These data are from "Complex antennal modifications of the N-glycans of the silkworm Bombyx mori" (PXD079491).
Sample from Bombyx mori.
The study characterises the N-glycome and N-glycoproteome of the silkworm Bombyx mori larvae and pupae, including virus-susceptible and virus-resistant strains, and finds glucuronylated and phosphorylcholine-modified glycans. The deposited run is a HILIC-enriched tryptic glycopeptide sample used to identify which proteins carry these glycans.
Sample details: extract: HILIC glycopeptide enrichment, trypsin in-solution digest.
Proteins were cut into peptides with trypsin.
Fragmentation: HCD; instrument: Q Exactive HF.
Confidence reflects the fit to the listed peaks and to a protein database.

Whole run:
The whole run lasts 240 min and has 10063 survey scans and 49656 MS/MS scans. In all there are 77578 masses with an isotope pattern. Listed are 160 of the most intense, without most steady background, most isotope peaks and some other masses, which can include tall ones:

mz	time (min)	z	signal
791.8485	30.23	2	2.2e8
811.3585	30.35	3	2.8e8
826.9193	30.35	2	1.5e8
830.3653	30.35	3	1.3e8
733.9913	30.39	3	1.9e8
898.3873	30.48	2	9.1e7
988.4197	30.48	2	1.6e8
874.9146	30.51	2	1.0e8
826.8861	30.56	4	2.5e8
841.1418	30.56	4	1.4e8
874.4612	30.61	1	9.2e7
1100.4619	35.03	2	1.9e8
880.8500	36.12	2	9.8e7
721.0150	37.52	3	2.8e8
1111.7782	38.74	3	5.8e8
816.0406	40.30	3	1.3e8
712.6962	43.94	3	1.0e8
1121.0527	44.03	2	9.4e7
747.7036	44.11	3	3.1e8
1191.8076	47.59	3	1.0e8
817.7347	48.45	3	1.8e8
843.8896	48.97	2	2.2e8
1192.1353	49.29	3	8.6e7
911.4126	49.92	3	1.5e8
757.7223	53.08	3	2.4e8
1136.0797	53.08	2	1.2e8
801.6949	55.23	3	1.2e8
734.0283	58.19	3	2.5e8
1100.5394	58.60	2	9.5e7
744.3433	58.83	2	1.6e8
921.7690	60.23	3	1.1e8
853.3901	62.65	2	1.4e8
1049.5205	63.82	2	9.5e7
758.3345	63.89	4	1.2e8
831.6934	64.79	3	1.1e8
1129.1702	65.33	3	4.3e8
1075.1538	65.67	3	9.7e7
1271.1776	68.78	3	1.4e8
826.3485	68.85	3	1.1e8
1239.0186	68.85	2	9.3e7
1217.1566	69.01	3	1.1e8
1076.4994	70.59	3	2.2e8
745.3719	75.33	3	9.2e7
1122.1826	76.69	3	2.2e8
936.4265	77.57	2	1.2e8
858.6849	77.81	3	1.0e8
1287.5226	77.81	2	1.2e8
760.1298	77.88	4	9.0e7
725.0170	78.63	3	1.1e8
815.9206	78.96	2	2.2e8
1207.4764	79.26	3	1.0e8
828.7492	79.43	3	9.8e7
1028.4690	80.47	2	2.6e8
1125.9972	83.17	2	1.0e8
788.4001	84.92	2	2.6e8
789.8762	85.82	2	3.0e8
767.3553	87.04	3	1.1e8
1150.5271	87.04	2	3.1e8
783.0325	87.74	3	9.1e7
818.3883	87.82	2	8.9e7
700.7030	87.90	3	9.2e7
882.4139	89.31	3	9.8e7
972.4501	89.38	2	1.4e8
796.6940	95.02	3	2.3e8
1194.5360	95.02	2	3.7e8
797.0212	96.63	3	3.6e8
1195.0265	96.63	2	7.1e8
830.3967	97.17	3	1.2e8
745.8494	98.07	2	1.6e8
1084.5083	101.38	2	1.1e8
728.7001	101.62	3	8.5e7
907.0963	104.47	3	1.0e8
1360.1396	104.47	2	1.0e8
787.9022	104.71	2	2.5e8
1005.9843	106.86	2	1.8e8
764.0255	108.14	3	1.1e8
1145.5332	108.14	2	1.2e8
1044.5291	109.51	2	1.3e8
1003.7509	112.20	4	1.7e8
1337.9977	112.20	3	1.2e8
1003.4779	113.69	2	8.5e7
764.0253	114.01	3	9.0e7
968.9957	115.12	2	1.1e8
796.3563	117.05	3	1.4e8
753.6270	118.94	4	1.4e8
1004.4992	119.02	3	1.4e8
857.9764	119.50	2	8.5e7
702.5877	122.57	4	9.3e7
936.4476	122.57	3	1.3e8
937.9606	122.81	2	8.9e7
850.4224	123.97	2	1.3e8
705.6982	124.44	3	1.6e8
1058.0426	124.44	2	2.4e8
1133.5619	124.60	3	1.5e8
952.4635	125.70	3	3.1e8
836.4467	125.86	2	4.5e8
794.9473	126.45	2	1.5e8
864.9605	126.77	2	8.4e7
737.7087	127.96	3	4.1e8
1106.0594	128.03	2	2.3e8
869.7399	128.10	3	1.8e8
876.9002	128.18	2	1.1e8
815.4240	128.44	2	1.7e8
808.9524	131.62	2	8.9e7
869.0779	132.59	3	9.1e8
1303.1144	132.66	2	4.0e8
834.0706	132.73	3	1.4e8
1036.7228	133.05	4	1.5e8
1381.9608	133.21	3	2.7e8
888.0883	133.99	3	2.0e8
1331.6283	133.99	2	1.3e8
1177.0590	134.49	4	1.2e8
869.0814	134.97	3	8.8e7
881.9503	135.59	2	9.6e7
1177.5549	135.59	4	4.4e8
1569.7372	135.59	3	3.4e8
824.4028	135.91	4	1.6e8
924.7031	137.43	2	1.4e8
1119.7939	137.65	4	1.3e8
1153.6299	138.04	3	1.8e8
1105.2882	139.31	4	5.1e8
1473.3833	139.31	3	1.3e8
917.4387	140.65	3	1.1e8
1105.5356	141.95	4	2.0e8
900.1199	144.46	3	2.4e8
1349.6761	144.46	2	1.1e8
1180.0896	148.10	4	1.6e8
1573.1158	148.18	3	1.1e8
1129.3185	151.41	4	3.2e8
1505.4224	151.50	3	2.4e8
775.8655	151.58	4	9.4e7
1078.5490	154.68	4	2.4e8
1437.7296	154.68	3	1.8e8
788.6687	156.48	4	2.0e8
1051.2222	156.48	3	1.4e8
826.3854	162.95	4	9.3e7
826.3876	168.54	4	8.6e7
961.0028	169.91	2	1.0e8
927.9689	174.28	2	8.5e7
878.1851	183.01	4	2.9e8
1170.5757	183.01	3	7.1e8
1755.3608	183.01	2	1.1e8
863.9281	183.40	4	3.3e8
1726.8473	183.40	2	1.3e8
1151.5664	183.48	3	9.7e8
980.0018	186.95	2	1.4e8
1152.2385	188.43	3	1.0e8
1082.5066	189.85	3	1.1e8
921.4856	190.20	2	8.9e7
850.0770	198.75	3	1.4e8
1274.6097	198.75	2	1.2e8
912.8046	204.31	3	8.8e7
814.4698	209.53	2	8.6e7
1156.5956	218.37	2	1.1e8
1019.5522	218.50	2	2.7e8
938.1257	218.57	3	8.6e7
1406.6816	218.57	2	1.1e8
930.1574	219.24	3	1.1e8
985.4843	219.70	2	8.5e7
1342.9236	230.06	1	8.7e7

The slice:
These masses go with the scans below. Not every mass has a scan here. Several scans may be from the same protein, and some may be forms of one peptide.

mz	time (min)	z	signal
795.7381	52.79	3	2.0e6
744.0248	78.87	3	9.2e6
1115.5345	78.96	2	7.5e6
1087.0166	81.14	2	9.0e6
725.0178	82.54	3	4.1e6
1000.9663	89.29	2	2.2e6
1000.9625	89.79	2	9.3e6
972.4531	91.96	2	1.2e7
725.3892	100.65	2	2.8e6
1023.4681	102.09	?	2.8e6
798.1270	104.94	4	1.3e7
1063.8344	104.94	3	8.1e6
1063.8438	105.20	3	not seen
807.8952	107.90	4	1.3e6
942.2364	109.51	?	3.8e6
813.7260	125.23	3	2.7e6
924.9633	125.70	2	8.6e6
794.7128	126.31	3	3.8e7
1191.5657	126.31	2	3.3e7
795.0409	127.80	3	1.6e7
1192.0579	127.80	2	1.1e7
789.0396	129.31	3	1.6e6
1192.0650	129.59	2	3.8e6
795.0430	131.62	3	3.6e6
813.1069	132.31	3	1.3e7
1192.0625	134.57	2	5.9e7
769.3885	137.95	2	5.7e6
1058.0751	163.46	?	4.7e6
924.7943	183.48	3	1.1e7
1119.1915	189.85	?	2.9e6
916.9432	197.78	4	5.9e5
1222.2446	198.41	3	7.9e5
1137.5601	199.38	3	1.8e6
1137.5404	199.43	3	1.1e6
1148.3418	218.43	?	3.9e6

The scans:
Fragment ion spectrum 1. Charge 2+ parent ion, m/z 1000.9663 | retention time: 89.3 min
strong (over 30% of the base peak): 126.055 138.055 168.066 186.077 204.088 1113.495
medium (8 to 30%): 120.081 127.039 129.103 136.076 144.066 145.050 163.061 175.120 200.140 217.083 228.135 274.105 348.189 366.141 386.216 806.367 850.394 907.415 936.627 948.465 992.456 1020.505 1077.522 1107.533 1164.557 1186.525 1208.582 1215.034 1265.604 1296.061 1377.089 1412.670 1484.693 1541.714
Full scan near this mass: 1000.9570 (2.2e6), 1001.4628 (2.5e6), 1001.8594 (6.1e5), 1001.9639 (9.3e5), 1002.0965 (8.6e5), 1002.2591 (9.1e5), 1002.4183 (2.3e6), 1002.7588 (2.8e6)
Explained peaks: 120.081 imm. F; 129.103 y1-H2O+; 217.083 b2+; 806.367 y7+; 907.415 y8+; 992.456 parent-NH3++; 1020.505 y9+; 1077.522 y10+; 1164.557 y11+; 1265.604 y12+; 1412.670 y13+; 1541.714 y14+
ID: SESGVEFTSGITSNQE(cam)SGK
ID confidence: unlikely
Could also be: SESGVEFTSGITSNQESGK(cam) [unlikely]

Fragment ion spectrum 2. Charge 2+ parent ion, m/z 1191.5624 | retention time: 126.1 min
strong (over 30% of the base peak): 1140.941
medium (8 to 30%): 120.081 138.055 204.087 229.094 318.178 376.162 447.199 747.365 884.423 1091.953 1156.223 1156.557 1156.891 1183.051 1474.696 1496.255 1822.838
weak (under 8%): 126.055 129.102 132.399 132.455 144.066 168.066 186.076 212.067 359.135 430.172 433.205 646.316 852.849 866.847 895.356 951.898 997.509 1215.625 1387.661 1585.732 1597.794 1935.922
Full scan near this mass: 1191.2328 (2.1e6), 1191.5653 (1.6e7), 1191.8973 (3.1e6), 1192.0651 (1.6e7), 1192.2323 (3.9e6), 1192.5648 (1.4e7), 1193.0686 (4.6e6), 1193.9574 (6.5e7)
Explained peaks: 120.081 imm. F; 129.102 y1-H2O+; 212.067 b2-NH3+; 229.094 b2+; 318.178 y3+; 359.135 b3-NH3+; 376.162 b3+; 430.172 b4-NH3+; 433.205 y4+; 447.199 b4+; 646.316 y6+; 747.365 y7+; 884.423 y8+; 997.509 y9+; 1183.051 parent-NH3++; 1215.625 y11+; 1387.661 y13+; 1474.696 y14+; 1585.732 y15-NH3+; 1822.838 y17+; 1935.922 y18+
ID: NNFALGYQSGDFALHTNVDNGK
ID confidence: confident

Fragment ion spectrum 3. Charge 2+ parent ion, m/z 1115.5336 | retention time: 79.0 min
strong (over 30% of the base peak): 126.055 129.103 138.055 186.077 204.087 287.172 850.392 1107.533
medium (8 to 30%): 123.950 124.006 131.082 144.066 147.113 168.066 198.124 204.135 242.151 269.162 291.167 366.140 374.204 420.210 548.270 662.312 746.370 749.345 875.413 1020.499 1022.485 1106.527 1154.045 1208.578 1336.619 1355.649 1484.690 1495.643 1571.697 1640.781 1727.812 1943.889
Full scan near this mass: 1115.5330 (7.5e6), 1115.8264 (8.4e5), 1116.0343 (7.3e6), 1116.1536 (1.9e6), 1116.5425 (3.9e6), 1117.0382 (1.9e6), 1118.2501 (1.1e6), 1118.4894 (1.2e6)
Explained peaks: 129.103 y1-H2O+; 131.082 a1+; 147.113 y1+; 204.135 y2+; 269.162 b2-H2O+; 287.172 b2+; 291.167 y3+; 374.204 b3+; 420.210 y4+; 548.270 y5+; 662.312 y6+; 746.370 b7+; 749.345 y7+; 850.392 y8+; 875.413 b8+; 1020.499 y10+; 1022.485 b9+; 1106.527 parent-H2O++; 1107.533 y11+; 1208.578 y12+; 1355.649 y13+; 1484.690 y14+; 1640.781 y16+; 1727.812 y17+; 1943.889 y19+
ID: (cam)-TKSESGVEFTSGITSNQESGK
ID confidence: likely

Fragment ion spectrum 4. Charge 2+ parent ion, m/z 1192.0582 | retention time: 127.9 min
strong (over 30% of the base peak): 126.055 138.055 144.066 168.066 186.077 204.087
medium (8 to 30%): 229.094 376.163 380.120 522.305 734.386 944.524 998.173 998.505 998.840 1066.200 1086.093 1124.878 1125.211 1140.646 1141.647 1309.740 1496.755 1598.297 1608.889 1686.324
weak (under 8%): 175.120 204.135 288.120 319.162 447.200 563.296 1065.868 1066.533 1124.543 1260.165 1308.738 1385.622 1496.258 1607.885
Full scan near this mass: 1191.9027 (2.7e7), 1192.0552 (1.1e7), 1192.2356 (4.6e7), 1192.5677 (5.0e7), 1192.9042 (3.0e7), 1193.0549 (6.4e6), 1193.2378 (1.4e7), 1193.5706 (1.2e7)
Relative to scan 2, this peptide measures about 0.99 Da heavier. Recurring here: scan 2's b2+, b3+ and b4+. Moved by the same mass: scan 2's y3+ to 319.162.
Explained peaks: 204.135 y2+; 229.094 b2+; 319.162 y3+; 376.163 b3+; 447.200 b4+; 1385.622 b13+
ID: NNFALGYQSGDFALHTNVDN(deam)GK
ID confidence: likely

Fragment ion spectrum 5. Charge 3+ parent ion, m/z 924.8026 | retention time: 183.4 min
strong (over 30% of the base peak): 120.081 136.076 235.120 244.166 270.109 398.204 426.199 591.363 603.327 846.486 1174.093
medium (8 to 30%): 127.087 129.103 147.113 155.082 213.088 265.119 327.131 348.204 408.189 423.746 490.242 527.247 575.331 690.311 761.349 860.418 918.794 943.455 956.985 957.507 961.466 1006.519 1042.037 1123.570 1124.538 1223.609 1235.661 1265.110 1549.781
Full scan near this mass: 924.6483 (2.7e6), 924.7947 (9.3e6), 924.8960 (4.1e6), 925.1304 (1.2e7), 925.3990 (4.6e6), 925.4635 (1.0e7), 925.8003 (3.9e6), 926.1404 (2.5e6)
Explained peaks: no ion series assigned
ID: unknown

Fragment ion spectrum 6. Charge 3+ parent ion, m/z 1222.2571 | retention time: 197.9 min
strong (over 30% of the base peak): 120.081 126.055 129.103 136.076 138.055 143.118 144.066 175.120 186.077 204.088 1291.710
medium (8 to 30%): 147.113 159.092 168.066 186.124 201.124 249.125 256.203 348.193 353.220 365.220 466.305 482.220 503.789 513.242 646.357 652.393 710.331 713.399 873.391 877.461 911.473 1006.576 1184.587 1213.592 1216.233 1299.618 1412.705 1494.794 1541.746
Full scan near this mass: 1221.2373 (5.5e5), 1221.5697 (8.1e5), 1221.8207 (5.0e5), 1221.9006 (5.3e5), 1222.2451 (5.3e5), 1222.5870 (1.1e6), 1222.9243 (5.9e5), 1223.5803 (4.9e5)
Explained peaks: 120.081 imm. F; 136.076 imm. Y; 175.120 y1+; 652.393 y5+; 911.473 y8+; 1184.587 y10+; 1216.233 parent-H2O+++; 1299.618 y11+; 1412.705 y12+; 1541.746 y13+
ID: TTSGKPFNYFTYGVAC(cam)TEVEIDC(cam)LSGDHQVLR
ID confidence: possible

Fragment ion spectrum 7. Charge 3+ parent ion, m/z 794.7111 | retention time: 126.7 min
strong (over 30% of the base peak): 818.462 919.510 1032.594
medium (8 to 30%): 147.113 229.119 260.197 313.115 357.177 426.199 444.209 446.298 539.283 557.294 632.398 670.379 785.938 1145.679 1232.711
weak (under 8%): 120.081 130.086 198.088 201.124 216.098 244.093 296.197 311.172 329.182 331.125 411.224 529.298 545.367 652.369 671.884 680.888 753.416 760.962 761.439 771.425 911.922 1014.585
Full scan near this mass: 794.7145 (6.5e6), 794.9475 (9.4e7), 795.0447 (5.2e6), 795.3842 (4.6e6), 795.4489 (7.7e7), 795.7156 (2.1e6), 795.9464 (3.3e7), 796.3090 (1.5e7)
Explained peaks: 120.081 imm. F; 130.086 y1-NH3+; 147.113 y1+; 911.922 y17++
ID: NNFALGYQSGDFALHTNVDNGK
ID confidence: possible
Could also be: TDVNDDC(cam)KTNSEELIVETTAK [unlikely]
Likely also present: IDQSILTGESVSVIK, 2+, precursor 794.95. Ions: 229.119 b2+; 260.197 y2+; 357.177 b3+; 444.209 b4+; 446.298 y4+; 545.367 y5+; 557.294 b5+; 632.398 y6+; 670.379 b6+; 761.439 y7+; 771.425 b7+; 818.462 y8+; 919.510 y9+; 1032.594 y10+; 1145.679 y11+; 1232.711 y12+

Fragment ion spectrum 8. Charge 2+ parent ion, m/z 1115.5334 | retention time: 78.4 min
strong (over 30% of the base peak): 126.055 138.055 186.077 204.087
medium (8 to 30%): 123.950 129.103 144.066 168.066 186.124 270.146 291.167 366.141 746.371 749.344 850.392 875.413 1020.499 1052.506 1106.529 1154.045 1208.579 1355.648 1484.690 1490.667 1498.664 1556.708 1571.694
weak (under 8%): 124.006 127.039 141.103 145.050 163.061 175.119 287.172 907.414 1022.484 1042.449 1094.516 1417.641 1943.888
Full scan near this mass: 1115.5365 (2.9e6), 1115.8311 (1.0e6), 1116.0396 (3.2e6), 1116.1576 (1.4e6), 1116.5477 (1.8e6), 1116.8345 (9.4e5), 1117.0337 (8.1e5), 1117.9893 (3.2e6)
Explained peaks: 129.103 y1-H2O+; 186.124 y2-H2O+; 270.146 b2-NH3+; 287.172 b2+; 291.167 y3+; 746.371 b7+; 749.344 y7+; 850.392 y8+; 875.413 b8+; 1020.499 y10+; 1022.484 b9+; 1106.529 parent-H2O++; 1208.579 y12+; 1355.648 y13+; 1484.690 y14+; 1943.888 y19+
ID: (cam)-TKSESGVEFTSGITSNQESGK
ID confidence: unlikely
Could also be: TK(cam)SESGVEFTSGITSNQESGK [unlikely]

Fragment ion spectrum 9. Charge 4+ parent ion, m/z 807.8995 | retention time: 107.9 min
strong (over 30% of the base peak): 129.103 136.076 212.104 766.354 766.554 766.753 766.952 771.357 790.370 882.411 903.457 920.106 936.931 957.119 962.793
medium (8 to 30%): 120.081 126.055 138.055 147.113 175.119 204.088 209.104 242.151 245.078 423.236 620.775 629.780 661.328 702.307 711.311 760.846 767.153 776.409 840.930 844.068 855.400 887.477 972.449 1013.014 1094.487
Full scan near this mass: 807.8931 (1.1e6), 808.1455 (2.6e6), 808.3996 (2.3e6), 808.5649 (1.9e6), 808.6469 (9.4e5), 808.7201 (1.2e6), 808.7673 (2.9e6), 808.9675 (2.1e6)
Explained peaks: 175.119 y1+; 212.104 b3-H2O+; 776.409 y14++; 840.930 y15++; 844.068 y23+++; 882.411 y24+++; 887.477 y8+; 920.106 y25+++; 962.793 y26+++; 1013.014 y18++
ID: ASALQLDSSDTDTKDEPDRQPAPAWTSVAR
ID confidence: probable

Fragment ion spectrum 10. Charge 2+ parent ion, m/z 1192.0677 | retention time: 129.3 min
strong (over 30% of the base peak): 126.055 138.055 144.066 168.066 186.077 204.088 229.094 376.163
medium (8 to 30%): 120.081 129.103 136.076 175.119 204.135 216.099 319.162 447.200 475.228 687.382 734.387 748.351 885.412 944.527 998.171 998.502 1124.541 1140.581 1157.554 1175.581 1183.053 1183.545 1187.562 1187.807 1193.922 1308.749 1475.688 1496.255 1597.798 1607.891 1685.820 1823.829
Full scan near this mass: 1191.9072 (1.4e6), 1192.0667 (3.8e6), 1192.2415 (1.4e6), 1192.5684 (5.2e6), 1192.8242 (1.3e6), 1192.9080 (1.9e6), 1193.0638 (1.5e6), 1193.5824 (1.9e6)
Against scan 2, this peptide measures about 1.01 Da heavier. Shared peaks include scan 2's b2+, b3+ and b4+. Shifted by that mass: scan 2's y9+ to 998.502, y14+ to 1475.688, y17+ to 1823.829.
Explained peaks: 120.081 imm. F; 129.103 y1-H2O+; 136.076 imm. Y; 204.135 y2+; 229.094 b2+; 319.162 y3+; 376.163 b3+; 447.200 b4+; 748.351 y7+; 885.412 y8+; 998.502 y9+; 1183.053 parent-H2O++; 1183.545 parent-NH3++; 1475.688 y14+; 1823.829 y17+
ID: NNFALGYQSGDFALHTNVDN(deam)GK
ID confidence: probable

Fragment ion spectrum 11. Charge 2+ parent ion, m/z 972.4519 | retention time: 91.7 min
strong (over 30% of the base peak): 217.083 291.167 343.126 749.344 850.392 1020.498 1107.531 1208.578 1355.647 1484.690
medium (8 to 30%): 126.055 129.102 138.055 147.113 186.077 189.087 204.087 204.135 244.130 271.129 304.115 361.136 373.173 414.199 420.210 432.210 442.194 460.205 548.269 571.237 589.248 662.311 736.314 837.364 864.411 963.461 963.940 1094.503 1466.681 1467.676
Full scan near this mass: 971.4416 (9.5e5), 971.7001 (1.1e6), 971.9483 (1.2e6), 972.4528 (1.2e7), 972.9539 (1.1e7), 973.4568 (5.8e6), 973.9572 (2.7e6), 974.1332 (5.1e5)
Explained peaks: 129.102 y1-H2O+; 147.113 y1+; 189.087 a2+; 204.135 y2+; 217.083 b2+; 244.130 internal SGV; 291.167 y3+; 304.115 b3+; 343.126 b4-H2O+; 361.136 b4+; 373.173 internal ESGV; 420.210 y4+; 432.210 a5+; 442.194 b5-H2O+; 460.205 b5+; 548.269 y5+; 571.237 b6-H2O+; 589.248 b6+; 662.311 y6+; 736.314 b7+; 749.344 y7+; 837.364 b8+; 850.392 y8+; 864.411 y17++; 963.940 parent-NH3++; 1020.498 y10+; 1094.503 b11+; 1107.531 y11+; 1208.578 y12+; 1355.647 y13+; 1466.681 y14-H2O+; 1467.676 y14-NH3+; 1484.690 y14+
ID: SESGVEFTSGITSNQESGK
ID confidence: confident

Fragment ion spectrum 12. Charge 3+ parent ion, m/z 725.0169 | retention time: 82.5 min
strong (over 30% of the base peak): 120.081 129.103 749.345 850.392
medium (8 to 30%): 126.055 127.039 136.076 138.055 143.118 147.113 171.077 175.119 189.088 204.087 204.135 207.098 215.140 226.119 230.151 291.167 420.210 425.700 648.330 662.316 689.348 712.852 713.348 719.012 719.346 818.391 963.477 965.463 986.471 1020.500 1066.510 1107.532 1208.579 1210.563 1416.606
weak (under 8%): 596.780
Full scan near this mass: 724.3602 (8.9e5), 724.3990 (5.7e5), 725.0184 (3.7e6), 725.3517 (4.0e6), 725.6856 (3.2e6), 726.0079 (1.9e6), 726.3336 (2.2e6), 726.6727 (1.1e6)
Against scan 11, the neutral mass is about 229.14 Da heavier. Shared peaks include that scan's y3+, y4+, y6+, y7+, y8+, y10+, y11+ and y12+. Shifted by that mass: that scan's b5+ to 689.348 (b7+ here), b6+ to 818.391 (b8+ here), b7+ to 965.463 (b9+ here), b8+ to 1066.510 (b10+ here).
Explained peaks: 120.081 imm. F; 129.103 y1-H2O+; 147.113 y1+; 171.077 internal TS-H2O; 189.088 internal TS; 204.135 y2+; 215.140 internal IT; 230.151 b2+; 291.167 y3+; 420.210 y4+; 425.700 y8++; 596.780 b12-H2O++; 662.316 y6+; 689.348 b7+; 712.852 b14++; 713.348 b14++ isotope; 719.012 parent-H2O+++; 719.346 parent-NH3+++; 749.345 y7+; 818.391 b8+; 850.392 y8+; 963.477 y9+; 965.463 b9+; 1020.500 y10+; 1066.510 b10+; 1107.532 y11+; 1208.579 y12+; 1210.563 b12+
ID: TKSESGVEFTSGITSNQESGK
ID confidence: confident

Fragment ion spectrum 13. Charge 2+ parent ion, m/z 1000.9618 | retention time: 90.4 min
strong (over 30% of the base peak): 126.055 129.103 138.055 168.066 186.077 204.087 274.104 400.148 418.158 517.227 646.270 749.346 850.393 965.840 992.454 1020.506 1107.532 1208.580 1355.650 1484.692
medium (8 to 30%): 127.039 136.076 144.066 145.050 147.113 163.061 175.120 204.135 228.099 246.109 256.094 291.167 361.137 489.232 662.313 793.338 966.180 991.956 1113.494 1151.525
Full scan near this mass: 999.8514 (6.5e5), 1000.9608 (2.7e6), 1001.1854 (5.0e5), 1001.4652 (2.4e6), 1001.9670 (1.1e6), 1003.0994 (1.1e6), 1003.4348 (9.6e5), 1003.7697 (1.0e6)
Against scan 11, this peptide measures about 57.02 Da heavier. Recurring here: scan 11's y6+, y7+, y8+, y10+, y11+, y12+, y13+ and y14+. Shifted by that mass: that scan's b2+ to 274.104, b3+ to 361.137, b4+ to 418.158, b5+ to 517.227, b6+ to 646.270.
Explained peaks: 129.103 y1-H2O+; 147.113 y1+; 204.135 y2+; 246.109 a2+; 256.094 b2-H2O+; 274.104 b2+; 291.167 y3+; 361.137 b3+; 400.148 b4-H2O+; 418.158 b4+; 489.232 a5+; 517.227 b5+; 646.270 b6+; 662.313 y6+; 749.346 y7+; 793.338 b7+; 850.393 y8+; 991.956 parent-H2O++; 992.454 parent-NH3++; 1020.506 y10+; 1107.532 y11+; 1151.525 b11+; 1208.580 y12+; 1355.650 y13+; 1484.692 y14+
ID: (cam)-SESGVEFTSGITSNQESGK
ID confidence: likely

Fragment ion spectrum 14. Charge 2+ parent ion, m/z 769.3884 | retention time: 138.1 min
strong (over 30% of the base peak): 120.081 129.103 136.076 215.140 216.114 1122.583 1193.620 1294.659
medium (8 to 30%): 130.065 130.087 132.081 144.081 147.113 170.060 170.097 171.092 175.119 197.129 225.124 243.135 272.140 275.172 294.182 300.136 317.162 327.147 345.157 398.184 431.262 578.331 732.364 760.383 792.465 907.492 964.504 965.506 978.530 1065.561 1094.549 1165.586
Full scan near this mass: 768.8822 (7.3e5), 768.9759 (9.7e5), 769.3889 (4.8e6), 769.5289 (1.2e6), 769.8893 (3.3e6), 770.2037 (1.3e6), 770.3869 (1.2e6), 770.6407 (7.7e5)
Explained peaks: 120.081 imm. F; 129.103 y1-H2O+; 130.087 y1-NH3+; 147.113 y1+; 197.129 internal TL-H2O; 215.140 internal TL; 216.114 a1+; 275.172 y3+; 317.162 a2+; 327.147 b2-H2O+; 345.157 b2+; 398.184 b3-H2O+; 431.262 y5+; 578.331 y6+; 760.383 parent-H2O++; 792.465 y8+; 907.492 y9+; 978.530 y10+; 1065.561 y11+; 1122.583 y12+; 1193.620 y13+; 1294.659 y14+
ID: (cam)-WTAGSADTLFGVGAK
ID confidence: likely

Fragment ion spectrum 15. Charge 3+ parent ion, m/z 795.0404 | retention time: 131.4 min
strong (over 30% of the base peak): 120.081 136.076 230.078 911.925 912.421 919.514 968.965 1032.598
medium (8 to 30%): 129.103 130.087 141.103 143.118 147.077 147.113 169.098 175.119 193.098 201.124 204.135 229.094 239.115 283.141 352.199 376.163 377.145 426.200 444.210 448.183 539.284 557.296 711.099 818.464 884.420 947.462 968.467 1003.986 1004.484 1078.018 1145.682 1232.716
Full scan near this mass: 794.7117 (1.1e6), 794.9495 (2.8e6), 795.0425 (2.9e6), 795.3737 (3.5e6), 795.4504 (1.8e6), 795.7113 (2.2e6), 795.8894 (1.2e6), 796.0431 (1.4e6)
Explained peaks: 120.081 imm. F; 129.103 y1-H2O+; 130.087 y1-NH3+; 136.076 imm. Y; 147.113 y1+; 204.135 y2+; 230.078 b2+; 239.115 internal HT; 352.199 internal LHT; 377.145 b3+; 448.183 b4+; 884.420 y8+; 911.925 y17++; 912.421 y17++ isotope; 968.467 y18++; 968.965 y18++ isotope; 1003.986 y19++; 1004.484 y19++ isotope
ID: N(deam)NFALGYQSGDFALHTNVDNGK
ID confidence: possible
Could also be: NN(deam)FALGYQSGDFALHTNVDNGK [possible]

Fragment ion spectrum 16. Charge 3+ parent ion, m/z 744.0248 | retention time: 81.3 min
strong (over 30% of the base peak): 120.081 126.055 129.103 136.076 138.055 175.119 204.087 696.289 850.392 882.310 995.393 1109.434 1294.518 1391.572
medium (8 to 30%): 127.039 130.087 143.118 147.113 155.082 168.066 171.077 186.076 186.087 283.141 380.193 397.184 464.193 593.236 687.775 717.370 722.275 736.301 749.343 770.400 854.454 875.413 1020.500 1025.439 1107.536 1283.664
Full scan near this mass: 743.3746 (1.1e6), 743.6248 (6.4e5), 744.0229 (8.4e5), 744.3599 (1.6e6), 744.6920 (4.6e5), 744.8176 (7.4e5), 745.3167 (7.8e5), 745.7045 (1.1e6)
Explained peaks: 120.081 imm. F; 129.103 y1-H2O+; 130.087 y1-NH3+; 147.113 y1+; 749.343 y7+; 850.392 y8+; 875.413 b8+; 1020.500 y10+; 1107.536 y11+
ID: (cam)-TKSESGVEFTSGITSNQESGK
ID confidence: unlikely

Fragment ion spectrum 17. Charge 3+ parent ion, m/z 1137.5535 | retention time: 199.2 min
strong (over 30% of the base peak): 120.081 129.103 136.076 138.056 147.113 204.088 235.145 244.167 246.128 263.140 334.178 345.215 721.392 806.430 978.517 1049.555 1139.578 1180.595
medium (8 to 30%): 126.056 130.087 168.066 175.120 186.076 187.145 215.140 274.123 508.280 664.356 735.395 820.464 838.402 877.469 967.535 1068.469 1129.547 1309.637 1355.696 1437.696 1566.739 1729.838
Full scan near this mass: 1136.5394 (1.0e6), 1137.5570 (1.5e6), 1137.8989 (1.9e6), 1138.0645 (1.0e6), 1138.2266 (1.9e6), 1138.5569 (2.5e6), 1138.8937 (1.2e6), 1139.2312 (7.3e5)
Explained peaks: 120.081 imm. F; 129.103 y1-H2O+; 130.087 y1-NH3+; 136.076 imm. Y; 147.113 y1+; 187.145 a2+; 215.140 b2+; 244.167 y2+; 246.128 y4-NH3++; 345.215 y3+; 508.280 y4+; 721.392 y6+; 820.464 y7+; 967.535 y8+; 1068.469 b9+
ID: TLSSC(cam)LQYDPFVGTITGSENC(cam)LFVNVYTPK
ID confidence: probable

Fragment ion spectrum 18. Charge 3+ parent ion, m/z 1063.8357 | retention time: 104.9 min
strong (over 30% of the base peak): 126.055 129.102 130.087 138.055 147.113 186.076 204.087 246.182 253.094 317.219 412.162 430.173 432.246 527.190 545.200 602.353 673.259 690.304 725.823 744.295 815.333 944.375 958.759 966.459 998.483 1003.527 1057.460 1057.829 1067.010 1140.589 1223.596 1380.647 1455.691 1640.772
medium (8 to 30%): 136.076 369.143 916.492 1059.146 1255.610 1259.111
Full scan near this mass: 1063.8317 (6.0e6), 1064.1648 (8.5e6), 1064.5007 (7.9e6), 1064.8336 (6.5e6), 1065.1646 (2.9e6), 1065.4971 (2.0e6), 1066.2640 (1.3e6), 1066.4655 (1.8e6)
Explained peaks: 129.102 y1-H2O+; 130.087 y1-NH3+; 136.076 imm. Y; 147.113 y1+; 246.182 y2+; 253.094 internal HD; 317.219 y3+; 412.162 b3-H2O+; 430.173 b3+; 432.246 y4+; 527.190 b4-H2O+; 545.200 b4+; 602.353 y6+; 673.259 b5+; 690.304 b12++; 725.823 b13++; 744.295 b6+; 815.333 b7+; 916.492 y8+; 944.375 b8+; 966.459 y27+++; 998.483 y19++; 1003.527 y9+; 1057.460 b9+; 1057.829 parent-H2O+++; 1067.010 y20++; 1140.589 y10+; 1223.596 y23++; 1255.610 y11+; 1259.111 y24++; 1380.647 y26++; 1455.691 y13+; 1640.772 y15+
ID: EYHDQAAEIHGQAVNAAEDHSWQAVDAVK
ID confidence: confident

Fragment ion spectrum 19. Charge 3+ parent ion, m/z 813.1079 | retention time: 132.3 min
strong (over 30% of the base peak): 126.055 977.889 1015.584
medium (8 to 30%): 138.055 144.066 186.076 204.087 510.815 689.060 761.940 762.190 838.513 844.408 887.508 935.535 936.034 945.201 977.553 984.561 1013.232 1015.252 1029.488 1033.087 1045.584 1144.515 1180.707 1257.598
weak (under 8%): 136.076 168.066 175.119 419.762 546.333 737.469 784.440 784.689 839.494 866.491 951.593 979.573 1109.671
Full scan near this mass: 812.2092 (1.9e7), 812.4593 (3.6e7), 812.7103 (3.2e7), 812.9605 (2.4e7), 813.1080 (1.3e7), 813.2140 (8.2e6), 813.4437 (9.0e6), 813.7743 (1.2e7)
Explained peaks: 175.119 b3-H2O++; 419.762 b8++; 510.815 b10-H2O++; 546.333 b11-H2O++; 737.469 b7+; 838.513 b8+; 844.408 y8+; 951.593 b9+; 1029.488 y10+; 1109.671 b11+; 1144.515 y11+; 1180.707 b12+; 1257.598 y12+
ID: LRPGVTLTLSAAIDGQNFNAGGHK
ID confidence: probable

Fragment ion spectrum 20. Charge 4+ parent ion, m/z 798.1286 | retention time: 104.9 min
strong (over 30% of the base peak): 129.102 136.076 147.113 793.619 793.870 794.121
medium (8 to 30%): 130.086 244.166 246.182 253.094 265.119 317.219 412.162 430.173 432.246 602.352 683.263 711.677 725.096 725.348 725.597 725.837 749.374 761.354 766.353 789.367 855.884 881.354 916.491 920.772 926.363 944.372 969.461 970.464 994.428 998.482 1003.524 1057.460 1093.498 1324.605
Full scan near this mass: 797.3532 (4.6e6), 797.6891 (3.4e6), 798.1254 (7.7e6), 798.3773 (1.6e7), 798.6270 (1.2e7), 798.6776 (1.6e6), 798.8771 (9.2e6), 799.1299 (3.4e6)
The same neutral mass as scan 18, in a different charge state and at about the same time. Recurring here: that scan's y1+, y2+, y3+, y4+, y6+, y8+, y9+ and y19++.
Explained peaks: 129.102 y1-H2O+; 130.086 y1-NH3+; 136.076 imm. Y; 147.113 y1+; 246.182 y2+; 253.094 internal HD; 265.119 a2+; 317.219 y3+; 412.162 b3-H2O+; 430.173 b3+; 432.246 y4+; 602.352 y6+; 711.677 y20+++; 725.096 y27++++; 725.348 y27++++ isotope; 725.597 y27++++ 2nd isotope; 749.374 y21+++; 766.353 b14-H2O++; 793.619 parent-H2O++++; 793.870 parent-NH3++++; 794.121 parent-NH3++++ isotope; 916.491 y8+; 920.772 y26+++; 926.363 b8-H2O+; 944.372 b8+; 998.482 y19++; 1003.524 y9+; 1057.460 b9+
ID: EYHDQAAEIHGQAVNAAEDHSWQAVDAVK
ID confidence: probable

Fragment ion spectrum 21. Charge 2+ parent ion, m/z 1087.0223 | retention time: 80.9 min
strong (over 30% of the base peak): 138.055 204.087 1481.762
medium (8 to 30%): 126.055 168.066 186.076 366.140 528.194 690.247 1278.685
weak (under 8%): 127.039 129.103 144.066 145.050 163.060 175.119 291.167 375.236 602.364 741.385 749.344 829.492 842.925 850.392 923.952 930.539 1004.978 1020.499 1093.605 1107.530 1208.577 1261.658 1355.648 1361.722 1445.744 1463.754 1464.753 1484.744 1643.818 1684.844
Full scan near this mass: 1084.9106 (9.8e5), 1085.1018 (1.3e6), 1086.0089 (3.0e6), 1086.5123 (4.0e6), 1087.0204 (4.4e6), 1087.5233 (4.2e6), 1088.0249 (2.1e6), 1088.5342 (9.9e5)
The same neutral mass as scan 12, at another charge, but 2 min earlier. Recurring here: that scan's y3+, y7+, y8+, y10+, y11+ and y12+.
Explained peaks: 129.103 y1-H2O+; 291.167 y3+; 749.344 y7+; 850.392 y8+; 1020.499 y10+; 1107.530 y11+; 1208.577 y12+; 1355.648 y13+
ID: TKSESGVEFTSGITSNQESGK
ID confidence: probable

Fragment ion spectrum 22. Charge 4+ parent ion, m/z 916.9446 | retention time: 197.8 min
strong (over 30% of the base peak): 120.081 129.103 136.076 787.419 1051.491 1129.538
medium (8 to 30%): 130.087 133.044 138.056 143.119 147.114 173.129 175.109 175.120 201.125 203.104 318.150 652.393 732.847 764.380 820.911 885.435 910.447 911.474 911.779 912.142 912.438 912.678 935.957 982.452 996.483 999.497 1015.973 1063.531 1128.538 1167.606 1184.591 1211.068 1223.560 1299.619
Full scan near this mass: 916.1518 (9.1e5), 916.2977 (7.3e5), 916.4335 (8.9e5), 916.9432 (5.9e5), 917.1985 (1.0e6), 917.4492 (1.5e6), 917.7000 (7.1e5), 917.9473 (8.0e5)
Explained peaks: 120.081 imm. F; 133.044 imm. C(cam); 136.076 imm. Y; 173.129 internal LS-CO; 175.109 a2+; 175.120 y1+; 201.125 internal LS; 203.104 b2+; 652.393 y5+; 732.847 b13++; 820.911 y14++; 885.435 y15++; 911.474 y8+; 912.438 parent-H2O++++; 912.678 parent-NH3++++; 935.957 y16++; 996.483 b9+; 1015.973 y17++; 1051.491 y18++; 1129.538 y20++; 1184.591 y10+; 1211.068 y21++; 1299.619 y11+
ID: TTSGKPFNYFTYGVAC(cam)TEVEIDC(cam)LSGDHQVLR
ID confidence: probable
Likely also present: AYHEQLSVAEITNAC(cam)FEPANQMVK, 3+, precursor 917.45. Ions: 147.114 y1+; 787.419 y7+; 999.497 b9+; 1063.531 y9+; 1128.538 b10+; 1223.560 y10+

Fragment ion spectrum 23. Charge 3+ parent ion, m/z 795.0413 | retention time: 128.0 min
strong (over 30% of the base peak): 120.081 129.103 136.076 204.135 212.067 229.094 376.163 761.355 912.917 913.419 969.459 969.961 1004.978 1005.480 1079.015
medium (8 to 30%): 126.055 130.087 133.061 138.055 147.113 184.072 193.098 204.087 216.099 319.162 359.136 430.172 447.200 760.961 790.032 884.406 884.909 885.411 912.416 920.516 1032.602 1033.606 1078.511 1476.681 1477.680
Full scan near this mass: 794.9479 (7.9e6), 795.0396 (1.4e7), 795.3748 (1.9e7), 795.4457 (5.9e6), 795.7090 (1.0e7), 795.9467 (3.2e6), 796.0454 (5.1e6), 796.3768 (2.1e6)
Same neutral mass as scan 10, in a different charge state. Shared peaks include that scan's b2+, b3+, b4+, y2+, y3+ and y8+.
Explained peaks: 120.081 imm. F; 129.103 y1-H2O+; 130.087 y1-NH3+; 136.076 imm. Y; 147.113 y1+; 204.135 y2+; 212.067 b2-NH3+; 216.099 internal QS; 229.094 b2+; 319.162 y3+; 359.136 b3-NH3+; 376.163 b3+; 430.172 b4-NH3+; 447.200 b4+; 885.411 y8+; 912.416 y17++
ID: NNFALGYQSGDFALHTNVDN(deam)GK
ID confidence: probable

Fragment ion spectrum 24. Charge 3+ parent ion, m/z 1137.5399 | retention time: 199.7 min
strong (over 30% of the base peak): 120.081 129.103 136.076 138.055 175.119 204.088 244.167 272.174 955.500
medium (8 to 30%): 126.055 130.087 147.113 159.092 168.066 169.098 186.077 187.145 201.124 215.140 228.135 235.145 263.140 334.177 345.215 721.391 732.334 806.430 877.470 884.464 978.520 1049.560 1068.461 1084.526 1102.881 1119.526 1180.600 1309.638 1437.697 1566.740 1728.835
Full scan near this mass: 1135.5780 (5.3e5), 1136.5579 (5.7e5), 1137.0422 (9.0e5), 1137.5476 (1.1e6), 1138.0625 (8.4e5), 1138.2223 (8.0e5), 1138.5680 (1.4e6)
Same precursor as scan 17. The peaks in common include that scan's b2+, b9+, y1+, y2+, y3+ and y6+.
Explained peaks: 120.081 imm. F; 129.103 y1-H2O+; 130.087 y1-NH3+; 136.076 imm. Y; 147.113 y1+; 187.145 a2+; 215.140 b2+; 244.167 y2+; 345.215 y3+; 721.391 y6+; 1068.461 b9+; 1728.835 y15+
ID: TLSSC(cam)LQYDPFVGTITGSENC(cam)LFVNVYTPK
ID confidence: possible

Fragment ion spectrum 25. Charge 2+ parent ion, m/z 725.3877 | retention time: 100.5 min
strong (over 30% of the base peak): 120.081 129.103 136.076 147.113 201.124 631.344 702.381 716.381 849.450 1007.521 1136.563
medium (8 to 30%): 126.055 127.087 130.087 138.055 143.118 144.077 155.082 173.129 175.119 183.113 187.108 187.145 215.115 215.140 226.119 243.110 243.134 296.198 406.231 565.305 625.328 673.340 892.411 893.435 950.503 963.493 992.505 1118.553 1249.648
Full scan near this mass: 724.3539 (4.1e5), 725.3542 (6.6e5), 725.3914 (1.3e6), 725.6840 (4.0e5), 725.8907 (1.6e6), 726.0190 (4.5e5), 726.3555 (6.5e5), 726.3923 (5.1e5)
Explained peaks: 120.081 imm. F; 129.103 y1-H2O+; 130.087 y1-NH3+; 147.113 y1+; 173.129 a2+; 183.113 b2-H2O+; 187.145 internal TL-CO; 201.124 b2+; 215.140 internal TL; 226.119 internal PQ; 243.134 internal LE; 296.198 b3-H2O+; 406.231 y4+; 625.328 y12++; 631.344 y6+; 702.381 y7+; 716.381 parent-H2O++; 849.450 y8+; 950.503 y9+; 1007.521 y10+; 1118.553 y11-H2O+; 1136.563 y11+; 1249.648 y12+
ID: VTLEGTFAPQTGTK
ID confidence: confident

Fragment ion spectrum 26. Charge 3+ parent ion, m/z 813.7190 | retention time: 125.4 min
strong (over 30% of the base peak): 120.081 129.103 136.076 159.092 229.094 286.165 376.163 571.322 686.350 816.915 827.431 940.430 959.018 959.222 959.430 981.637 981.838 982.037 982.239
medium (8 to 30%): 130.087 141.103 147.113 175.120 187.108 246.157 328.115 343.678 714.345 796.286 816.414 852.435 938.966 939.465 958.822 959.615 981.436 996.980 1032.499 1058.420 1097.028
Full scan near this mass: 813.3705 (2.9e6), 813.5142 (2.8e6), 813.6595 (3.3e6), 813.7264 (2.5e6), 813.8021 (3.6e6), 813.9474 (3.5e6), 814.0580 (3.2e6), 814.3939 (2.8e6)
Explained peaks: 120.081 imm. F; 129.103 y1-H2O+; 130.087 y1-NH3+; 136.076 imm. Y; 147.113 y1+; 187.108 y2-NH3+; 229.094 b2+; 376.163 b3+; 940.430 y17++; 996.980 y18++; 1032.499 y19++; 1097.028 y20-H2O++
ID: NNFALGYQSGDFALH(cam)TNVDNGK
ID confidence: unlikely
Could also be: NNFALGYQSGDFALHTNVD(cam)NGK [unlikely]

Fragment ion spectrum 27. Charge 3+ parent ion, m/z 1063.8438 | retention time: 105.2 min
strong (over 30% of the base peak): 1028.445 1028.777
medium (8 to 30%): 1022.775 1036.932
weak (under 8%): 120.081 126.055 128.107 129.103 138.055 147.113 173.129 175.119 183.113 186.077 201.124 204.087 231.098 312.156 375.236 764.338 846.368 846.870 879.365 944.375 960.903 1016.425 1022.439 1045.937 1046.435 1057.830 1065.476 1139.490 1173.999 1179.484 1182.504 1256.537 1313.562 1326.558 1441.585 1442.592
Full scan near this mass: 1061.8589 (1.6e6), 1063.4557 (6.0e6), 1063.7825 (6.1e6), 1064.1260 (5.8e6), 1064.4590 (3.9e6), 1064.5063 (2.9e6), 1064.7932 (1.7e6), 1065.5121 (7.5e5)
Explained peaks: 129.103 y1-H2O+; 147.113 y1+; 944.375 b8+; 1016.425 b19-H2O++; 1057.830 parent-H2O+++
ID: EYHDQAAEIHGQAVNAAEDHSWQAVDAVK
ID confidence: possible

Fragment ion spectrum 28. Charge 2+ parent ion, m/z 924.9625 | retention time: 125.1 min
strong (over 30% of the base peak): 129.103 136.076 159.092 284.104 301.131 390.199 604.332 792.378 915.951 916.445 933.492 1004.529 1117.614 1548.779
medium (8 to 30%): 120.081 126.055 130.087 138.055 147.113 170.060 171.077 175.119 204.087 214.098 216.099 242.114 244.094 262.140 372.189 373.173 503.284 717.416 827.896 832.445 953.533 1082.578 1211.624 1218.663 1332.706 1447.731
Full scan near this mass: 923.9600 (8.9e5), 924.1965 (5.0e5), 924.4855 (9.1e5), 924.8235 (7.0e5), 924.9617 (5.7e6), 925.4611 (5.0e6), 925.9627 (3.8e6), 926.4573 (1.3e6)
Explained peaks: 129.103 y1-H2O+; 130.087 y1-NH3+; 147.113 y1+; 159.092 imm. W; 216.099 internal NT; 244.094 internal QD; 262.140 y2+; 284.104 b2-NH3+; 301.131 b2+; 372.189 y3-H2O+; 373.173 y3-NH3+; 390.199 y3+; 503.284 y4+; 604.332 y5+; 717.416 y6+; 832.445 y7+; 915.951 parent-H2O++; 916.445 parent-NH3++; 933.492 y8+; 1004.529 y9+; 1117.614 y10+; 1218.663 y11+; 1332.706 y12+; 1447.731 y13+; 1548.779 y14+
ID: WNTDNTLATDITIQDK
ID confidence: confident

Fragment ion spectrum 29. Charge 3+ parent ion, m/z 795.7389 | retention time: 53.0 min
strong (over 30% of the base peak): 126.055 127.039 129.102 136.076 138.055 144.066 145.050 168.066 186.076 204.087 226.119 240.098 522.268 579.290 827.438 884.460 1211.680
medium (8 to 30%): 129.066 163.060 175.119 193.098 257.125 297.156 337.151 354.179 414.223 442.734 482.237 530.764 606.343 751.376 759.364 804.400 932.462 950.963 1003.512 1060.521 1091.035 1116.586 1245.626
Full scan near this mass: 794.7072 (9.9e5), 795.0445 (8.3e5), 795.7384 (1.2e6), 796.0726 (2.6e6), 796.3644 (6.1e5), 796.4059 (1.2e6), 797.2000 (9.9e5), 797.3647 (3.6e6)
Explained peaks: 129.102 y1-H2O+; 136.076 imm. Y; 1003.512 b8+; 1116.586 b9+
ID: QTKRELSC(cam)IGQSSQYTVASNK
ID confidence: possible

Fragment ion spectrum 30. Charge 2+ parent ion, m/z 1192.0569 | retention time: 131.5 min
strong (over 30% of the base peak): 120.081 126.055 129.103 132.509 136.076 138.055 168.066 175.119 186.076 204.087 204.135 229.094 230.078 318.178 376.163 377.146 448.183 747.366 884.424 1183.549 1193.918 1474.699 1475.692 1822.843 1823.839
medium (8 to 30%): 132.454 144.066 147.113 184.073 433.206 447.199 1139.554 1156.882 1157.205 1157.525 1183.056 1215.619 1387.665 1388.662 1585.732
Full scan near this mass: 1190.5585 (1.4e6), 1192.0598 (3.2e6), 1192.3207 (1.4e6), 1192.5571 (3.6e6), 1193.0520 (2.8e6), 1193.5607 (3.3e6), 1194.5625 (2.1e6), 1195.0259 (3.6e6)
Relative to scan 2, this peptide measures about 0.99 Da heavier. Recurring here: scan 2's y3+, y4+, y7+, y8+, y11+, y13+, y14+ and y17+. Shifted by that mass: that scan's b2+ to 230.078, b3+ to 377.146, b4+ to 448.183.
Explained peaks: 120.081 imm. F; 129.103 y1-H2O+; 136.076 imm. Y; 147.113 y1+; 204.135 y2+; 230.078 b2+; 318.178 y3+; 377.146 b3+; 433.206 y4+; 448.183 b4+; 747.366 y7+; 884.424 y8+; 1183.056 parent-H2O++; 1183.549 parent-NH3++; 1215.619 y11+; 1387.665 y13+; 1388.662 y13+ isotope; 1474.699 y14+; 1475.692 y14+ isotope; 1585.732 y15-NH3+; 1822.843 y17+; 1823.839 y17+ isotope
ID: NN(deam)FALGYQSGDFALHTNVDNGK
ID confidence: possible
Could also be: N(deam)NFALGYQSGDFALHTNVDNGK [unlikely]; NNFALGYQSGDFALHTNVDNGK selected as M+1 [unlikely]

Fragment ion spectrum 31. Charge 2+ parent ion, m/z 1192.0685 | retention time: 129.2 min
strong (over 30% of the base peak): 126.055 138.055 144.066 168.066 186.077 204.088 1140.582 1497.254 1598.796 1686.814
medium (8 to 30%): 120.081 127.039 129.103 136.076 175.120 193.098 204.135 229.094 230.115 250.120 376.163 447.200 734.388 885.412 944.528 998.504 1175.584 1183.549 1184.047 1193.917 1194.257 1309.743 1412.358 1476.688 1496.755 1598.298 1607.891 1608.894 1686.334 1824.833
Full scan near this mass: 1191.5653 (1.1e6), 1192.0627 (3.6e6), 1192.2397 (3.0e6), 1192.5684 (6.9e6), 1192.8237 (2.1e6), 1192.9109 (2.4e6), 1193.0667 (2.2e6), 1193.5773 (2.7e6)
Same precursor as scan 10 and at about the same time. Recurring here: scan 10's b2+, b3+, b4+, y2+, y8+ and y9+.
Explained peaks: 120.081 imm. F; 129.103 y1-H2O+; 136.076 imm. Y; 204.135 y2+; 229.094 b2+; 376.163 b3+; 447.200 b4+; 885.412 y8+; 998.504 y9+; 1183.549 parent-NH3++; 1184.047 parent-NH3++ isotope
ID: NNFALGYQSGDFALHTNVDN(deam)GK
ID confidence: likely
Could also be: NNFALGYQSGDFALHTN(deam)VDNGK [unlikely]

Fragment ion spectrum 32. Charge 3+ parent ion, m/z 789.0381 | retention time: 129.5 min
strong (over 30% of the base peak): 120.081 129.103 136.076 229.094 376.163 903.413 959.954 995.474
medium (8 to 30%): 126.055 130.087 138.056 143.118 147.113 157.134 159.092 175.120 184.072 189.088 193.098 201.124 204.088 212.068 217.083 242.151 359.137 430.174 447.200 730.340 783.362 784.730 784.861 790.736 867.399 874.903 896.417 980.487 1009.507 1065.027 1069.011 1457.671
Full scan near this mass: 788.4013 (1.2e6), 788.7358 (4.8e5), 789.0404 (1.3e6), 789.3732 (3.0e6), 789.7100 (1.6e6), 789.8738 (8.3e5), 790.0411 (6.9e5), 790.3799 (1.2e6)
Explained peaks: 120.081 imm. F; 129.103 y1-H2O+; 130.087 y1-NH3+; 136.076 imm. Y; 147.113 y1+; 212.068 b2-NH3+; 229.094 b2+; 242.151 internal ALG; 359.137 b3-NH3+; 376.163 b3+; 430.174 b4-NH3+; 447.200 b4+; 730.340 y7+; 783.362 parent-NH3+++; 784.861 y15-NH3++; 867.399 y8+; 874.903 y16++; 903.413 y17++; 959.954 y18++; 980.487 y9+; 1069.011 y20++; 1457.671 y14+
ID: NNFALGYQSGDFALHTNVDN(-nh3)GK
ID confidence: unlikely
Could also be: NNFALGYQSGDFALHTN(-nh3)VDNGK [unlikely]

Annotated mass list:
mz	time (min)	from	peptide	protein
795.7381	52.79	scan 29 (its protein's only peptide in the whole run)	QTKRELSC(cam)IGQSSQYTVASNK (only a guess)	non-specific serine/threonine protein kinase (A0A8R2M5K4), if the peptide is right (rests on one peptide)
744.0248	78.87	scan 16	(cam)-TKSESGVEFTSGITSNQESGK (only a guess)	Voltage-dependent anion-selective channel protein 3 (A0A8R2APP9), if the peptide is right
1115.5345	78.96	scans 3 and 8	(cam)-TKSESGVEFTSGITSNQESGK (uncertain)	Voltage-dependent anion-selective channel protein 3 (A0A8R2APP9), if the peptide is right
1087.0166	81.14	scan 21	TKSESGVEFTSGITSNQESGK	Voltage-dependent anion-selective channel protein 3 (A0A8R2APP9)
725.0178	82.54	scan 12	TKSESGVEFTSGITSNQESGK	Voltage-dependent anion-selective channel protein 3 (A0A8R2APP9)
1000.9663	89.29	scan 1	SESGVEFTSGITSNQE(cam)SGK (only a guess)	Voltage-dependent anion-selective channel protein 3 (A0A8R2APP9), if the peptide is right
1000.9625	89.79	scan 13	(cam)-SESGVEFTSGITSNQESGK (uncertain)	Voltage-dependent anion-selective channel protein 3 (A0A8R2APP9), if the peptide is right
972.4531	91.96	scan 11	SESGVEFTSGITSNQESGK	Voltage-dependent anion-selective channel protein 3 (A0A8R2APP9)
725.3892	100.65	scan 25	VTLEGTFAPQTGTK	Voltage-dependent anion-selective channel protein 3 (A0A8R2APP9)
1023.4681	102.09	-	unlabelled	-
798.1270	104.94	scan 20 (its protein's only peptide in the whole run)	EYHDQAAEIHGQAVNAAEDHSWQAVDAVK	BmorCPH2 (rests on one peptide)
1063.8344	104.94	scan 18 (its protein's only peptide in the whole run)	EYHDQAAEIHGQAVNAAEDHSWQAVDAVK	BmorCPH2 (rests on one peptide)
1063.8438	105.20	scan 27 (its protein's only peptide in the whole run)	EYHDQAAEIHGQAVNAAEDHSWQAVDAVK (uncertain)	BmorCPH2, if the peptide is right (rests on one peptide)
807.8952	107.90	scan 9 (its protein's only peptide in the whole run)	ASALQLDSSDTDTKDEPDRQPAPAWTSVAR	Ensconsin-like (A0A8R2QZB3) (rests on one peptide)
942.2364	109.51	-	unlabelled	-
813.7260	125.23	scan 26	NNFALGYQSGDFALH(cam)TNVDNGK (only a guess)	Voltage-dependent anion-selective channel protein 3 (A0A8R2APP9), if the peptide is right
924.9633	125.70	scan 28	WNTDNTLATDITIQDK	Voltage-dependent anion-selective channel protein 3 (A0A8R2APP9)
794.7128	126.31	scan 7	NNFALGYQSGDFALHTNVDNGK (uncertain)	Voltage-dependent anion-selective channel protein 3 (A0A8R2APP9), if the peptide is right
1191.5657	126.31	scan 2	NNFALGYQSGDFALHTNVDNGK	Voltage-dependent anion-selective channel protein 3 (A0A8R2APP9)
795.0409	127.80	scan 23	NNFALGYQSGDFALHTNVDN(deam)GK	Voltage-dependent anion-selective channel protein 3 (A0A8R2APP9)
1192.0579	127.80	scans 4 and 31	NNFALGYQSGDFALHTNVDN(deam)GK (uncertain)	Voltage-dependent anion-selective channel protein 3 (A0A8R2APP9), if the peptide is right
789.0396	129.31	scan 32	NNFALGYQSGDFALHTNVDN(-nh3)GK (only a guess)	Voltage-dependent anion-selective channel protein 3 (A0A8R2APP9), if the peptide is right
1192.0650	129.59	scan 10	NNFALGYQSGDFALHTNVDN(deam)GK	Voltage-dependent anion-selective channel protein 3 (A0A8R2APP9)
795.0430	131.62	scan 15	N(deam)NFALGYQSGDFALHTNVDNGK (site uncertain)	Voltage-dependent anion-selective channel protein 3 (A0A8R2APP9)
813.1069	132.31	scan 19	LRPGVTLTLSAAIDGQNFNAGGHK	Voltage-dependent anion-selective channel protein 3 (A0A8R2APP9)
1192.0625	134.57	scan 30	NN(deam)FALGYQSGDFALHTNVDNGK (modification uncertain)	Voltage-dependent anion-selective channel protein 3 (A0A8R2APP9)
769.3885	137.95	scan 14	(cam)-WTAGSADTLFGVGAK (uncertain)	Voltage-dependent anion-selective channel protein 3 (A0A8R2APP9), if the peptide is right
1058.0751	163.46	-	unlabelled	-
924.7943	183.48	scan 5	unlabelled	-
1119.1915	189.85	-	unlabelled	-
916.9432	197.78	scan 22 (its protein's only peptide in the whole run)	TTSGKPFNYFTYGVAC(cam)TEVEIDC(cam)LSGDHQVLR	xanthine dehydrogenase (Q17209) (rests on one peptide)
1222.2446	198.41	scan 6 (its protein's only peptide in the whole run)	TTSGKPFNYFTYGVAC(cam)TEVEIDC(cam)LSGDHQVLR (uncertain)	xanthine dehydrogenase (Q17209), if the peptide is right (rests on one peptide)
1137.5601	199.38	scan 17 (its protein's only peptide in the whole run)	TLSSC(cam)LQYDPFVGTITGSENC(cam)LFVNVYTPK	Bmcce-7 (rests on one peptide)
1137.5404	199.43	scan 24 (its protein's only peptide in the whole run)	TLSSC(cam)LQYDPFVGTITGSENC(cam)LFVNVYTPK (uncertain)	Bmcce-7, if the peptide is right (rests on one peptide)
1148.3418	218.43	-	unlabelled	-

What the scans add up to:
- Scans 2, 10, 11, 12, 15, 19, 21, 23, 25, 28 and 30: 6 peptides of Voltage-dependent anion-selective channel protein 3 (101739703, A0A8R2APP9). These scans cover residues 116-136, 158-173, 180-193, 250-271 and 334-357 of its 366 residues. Scans 1, 3, 4, 7, 8, 13, 14, 16, 26, 31 and 32 may belong here too.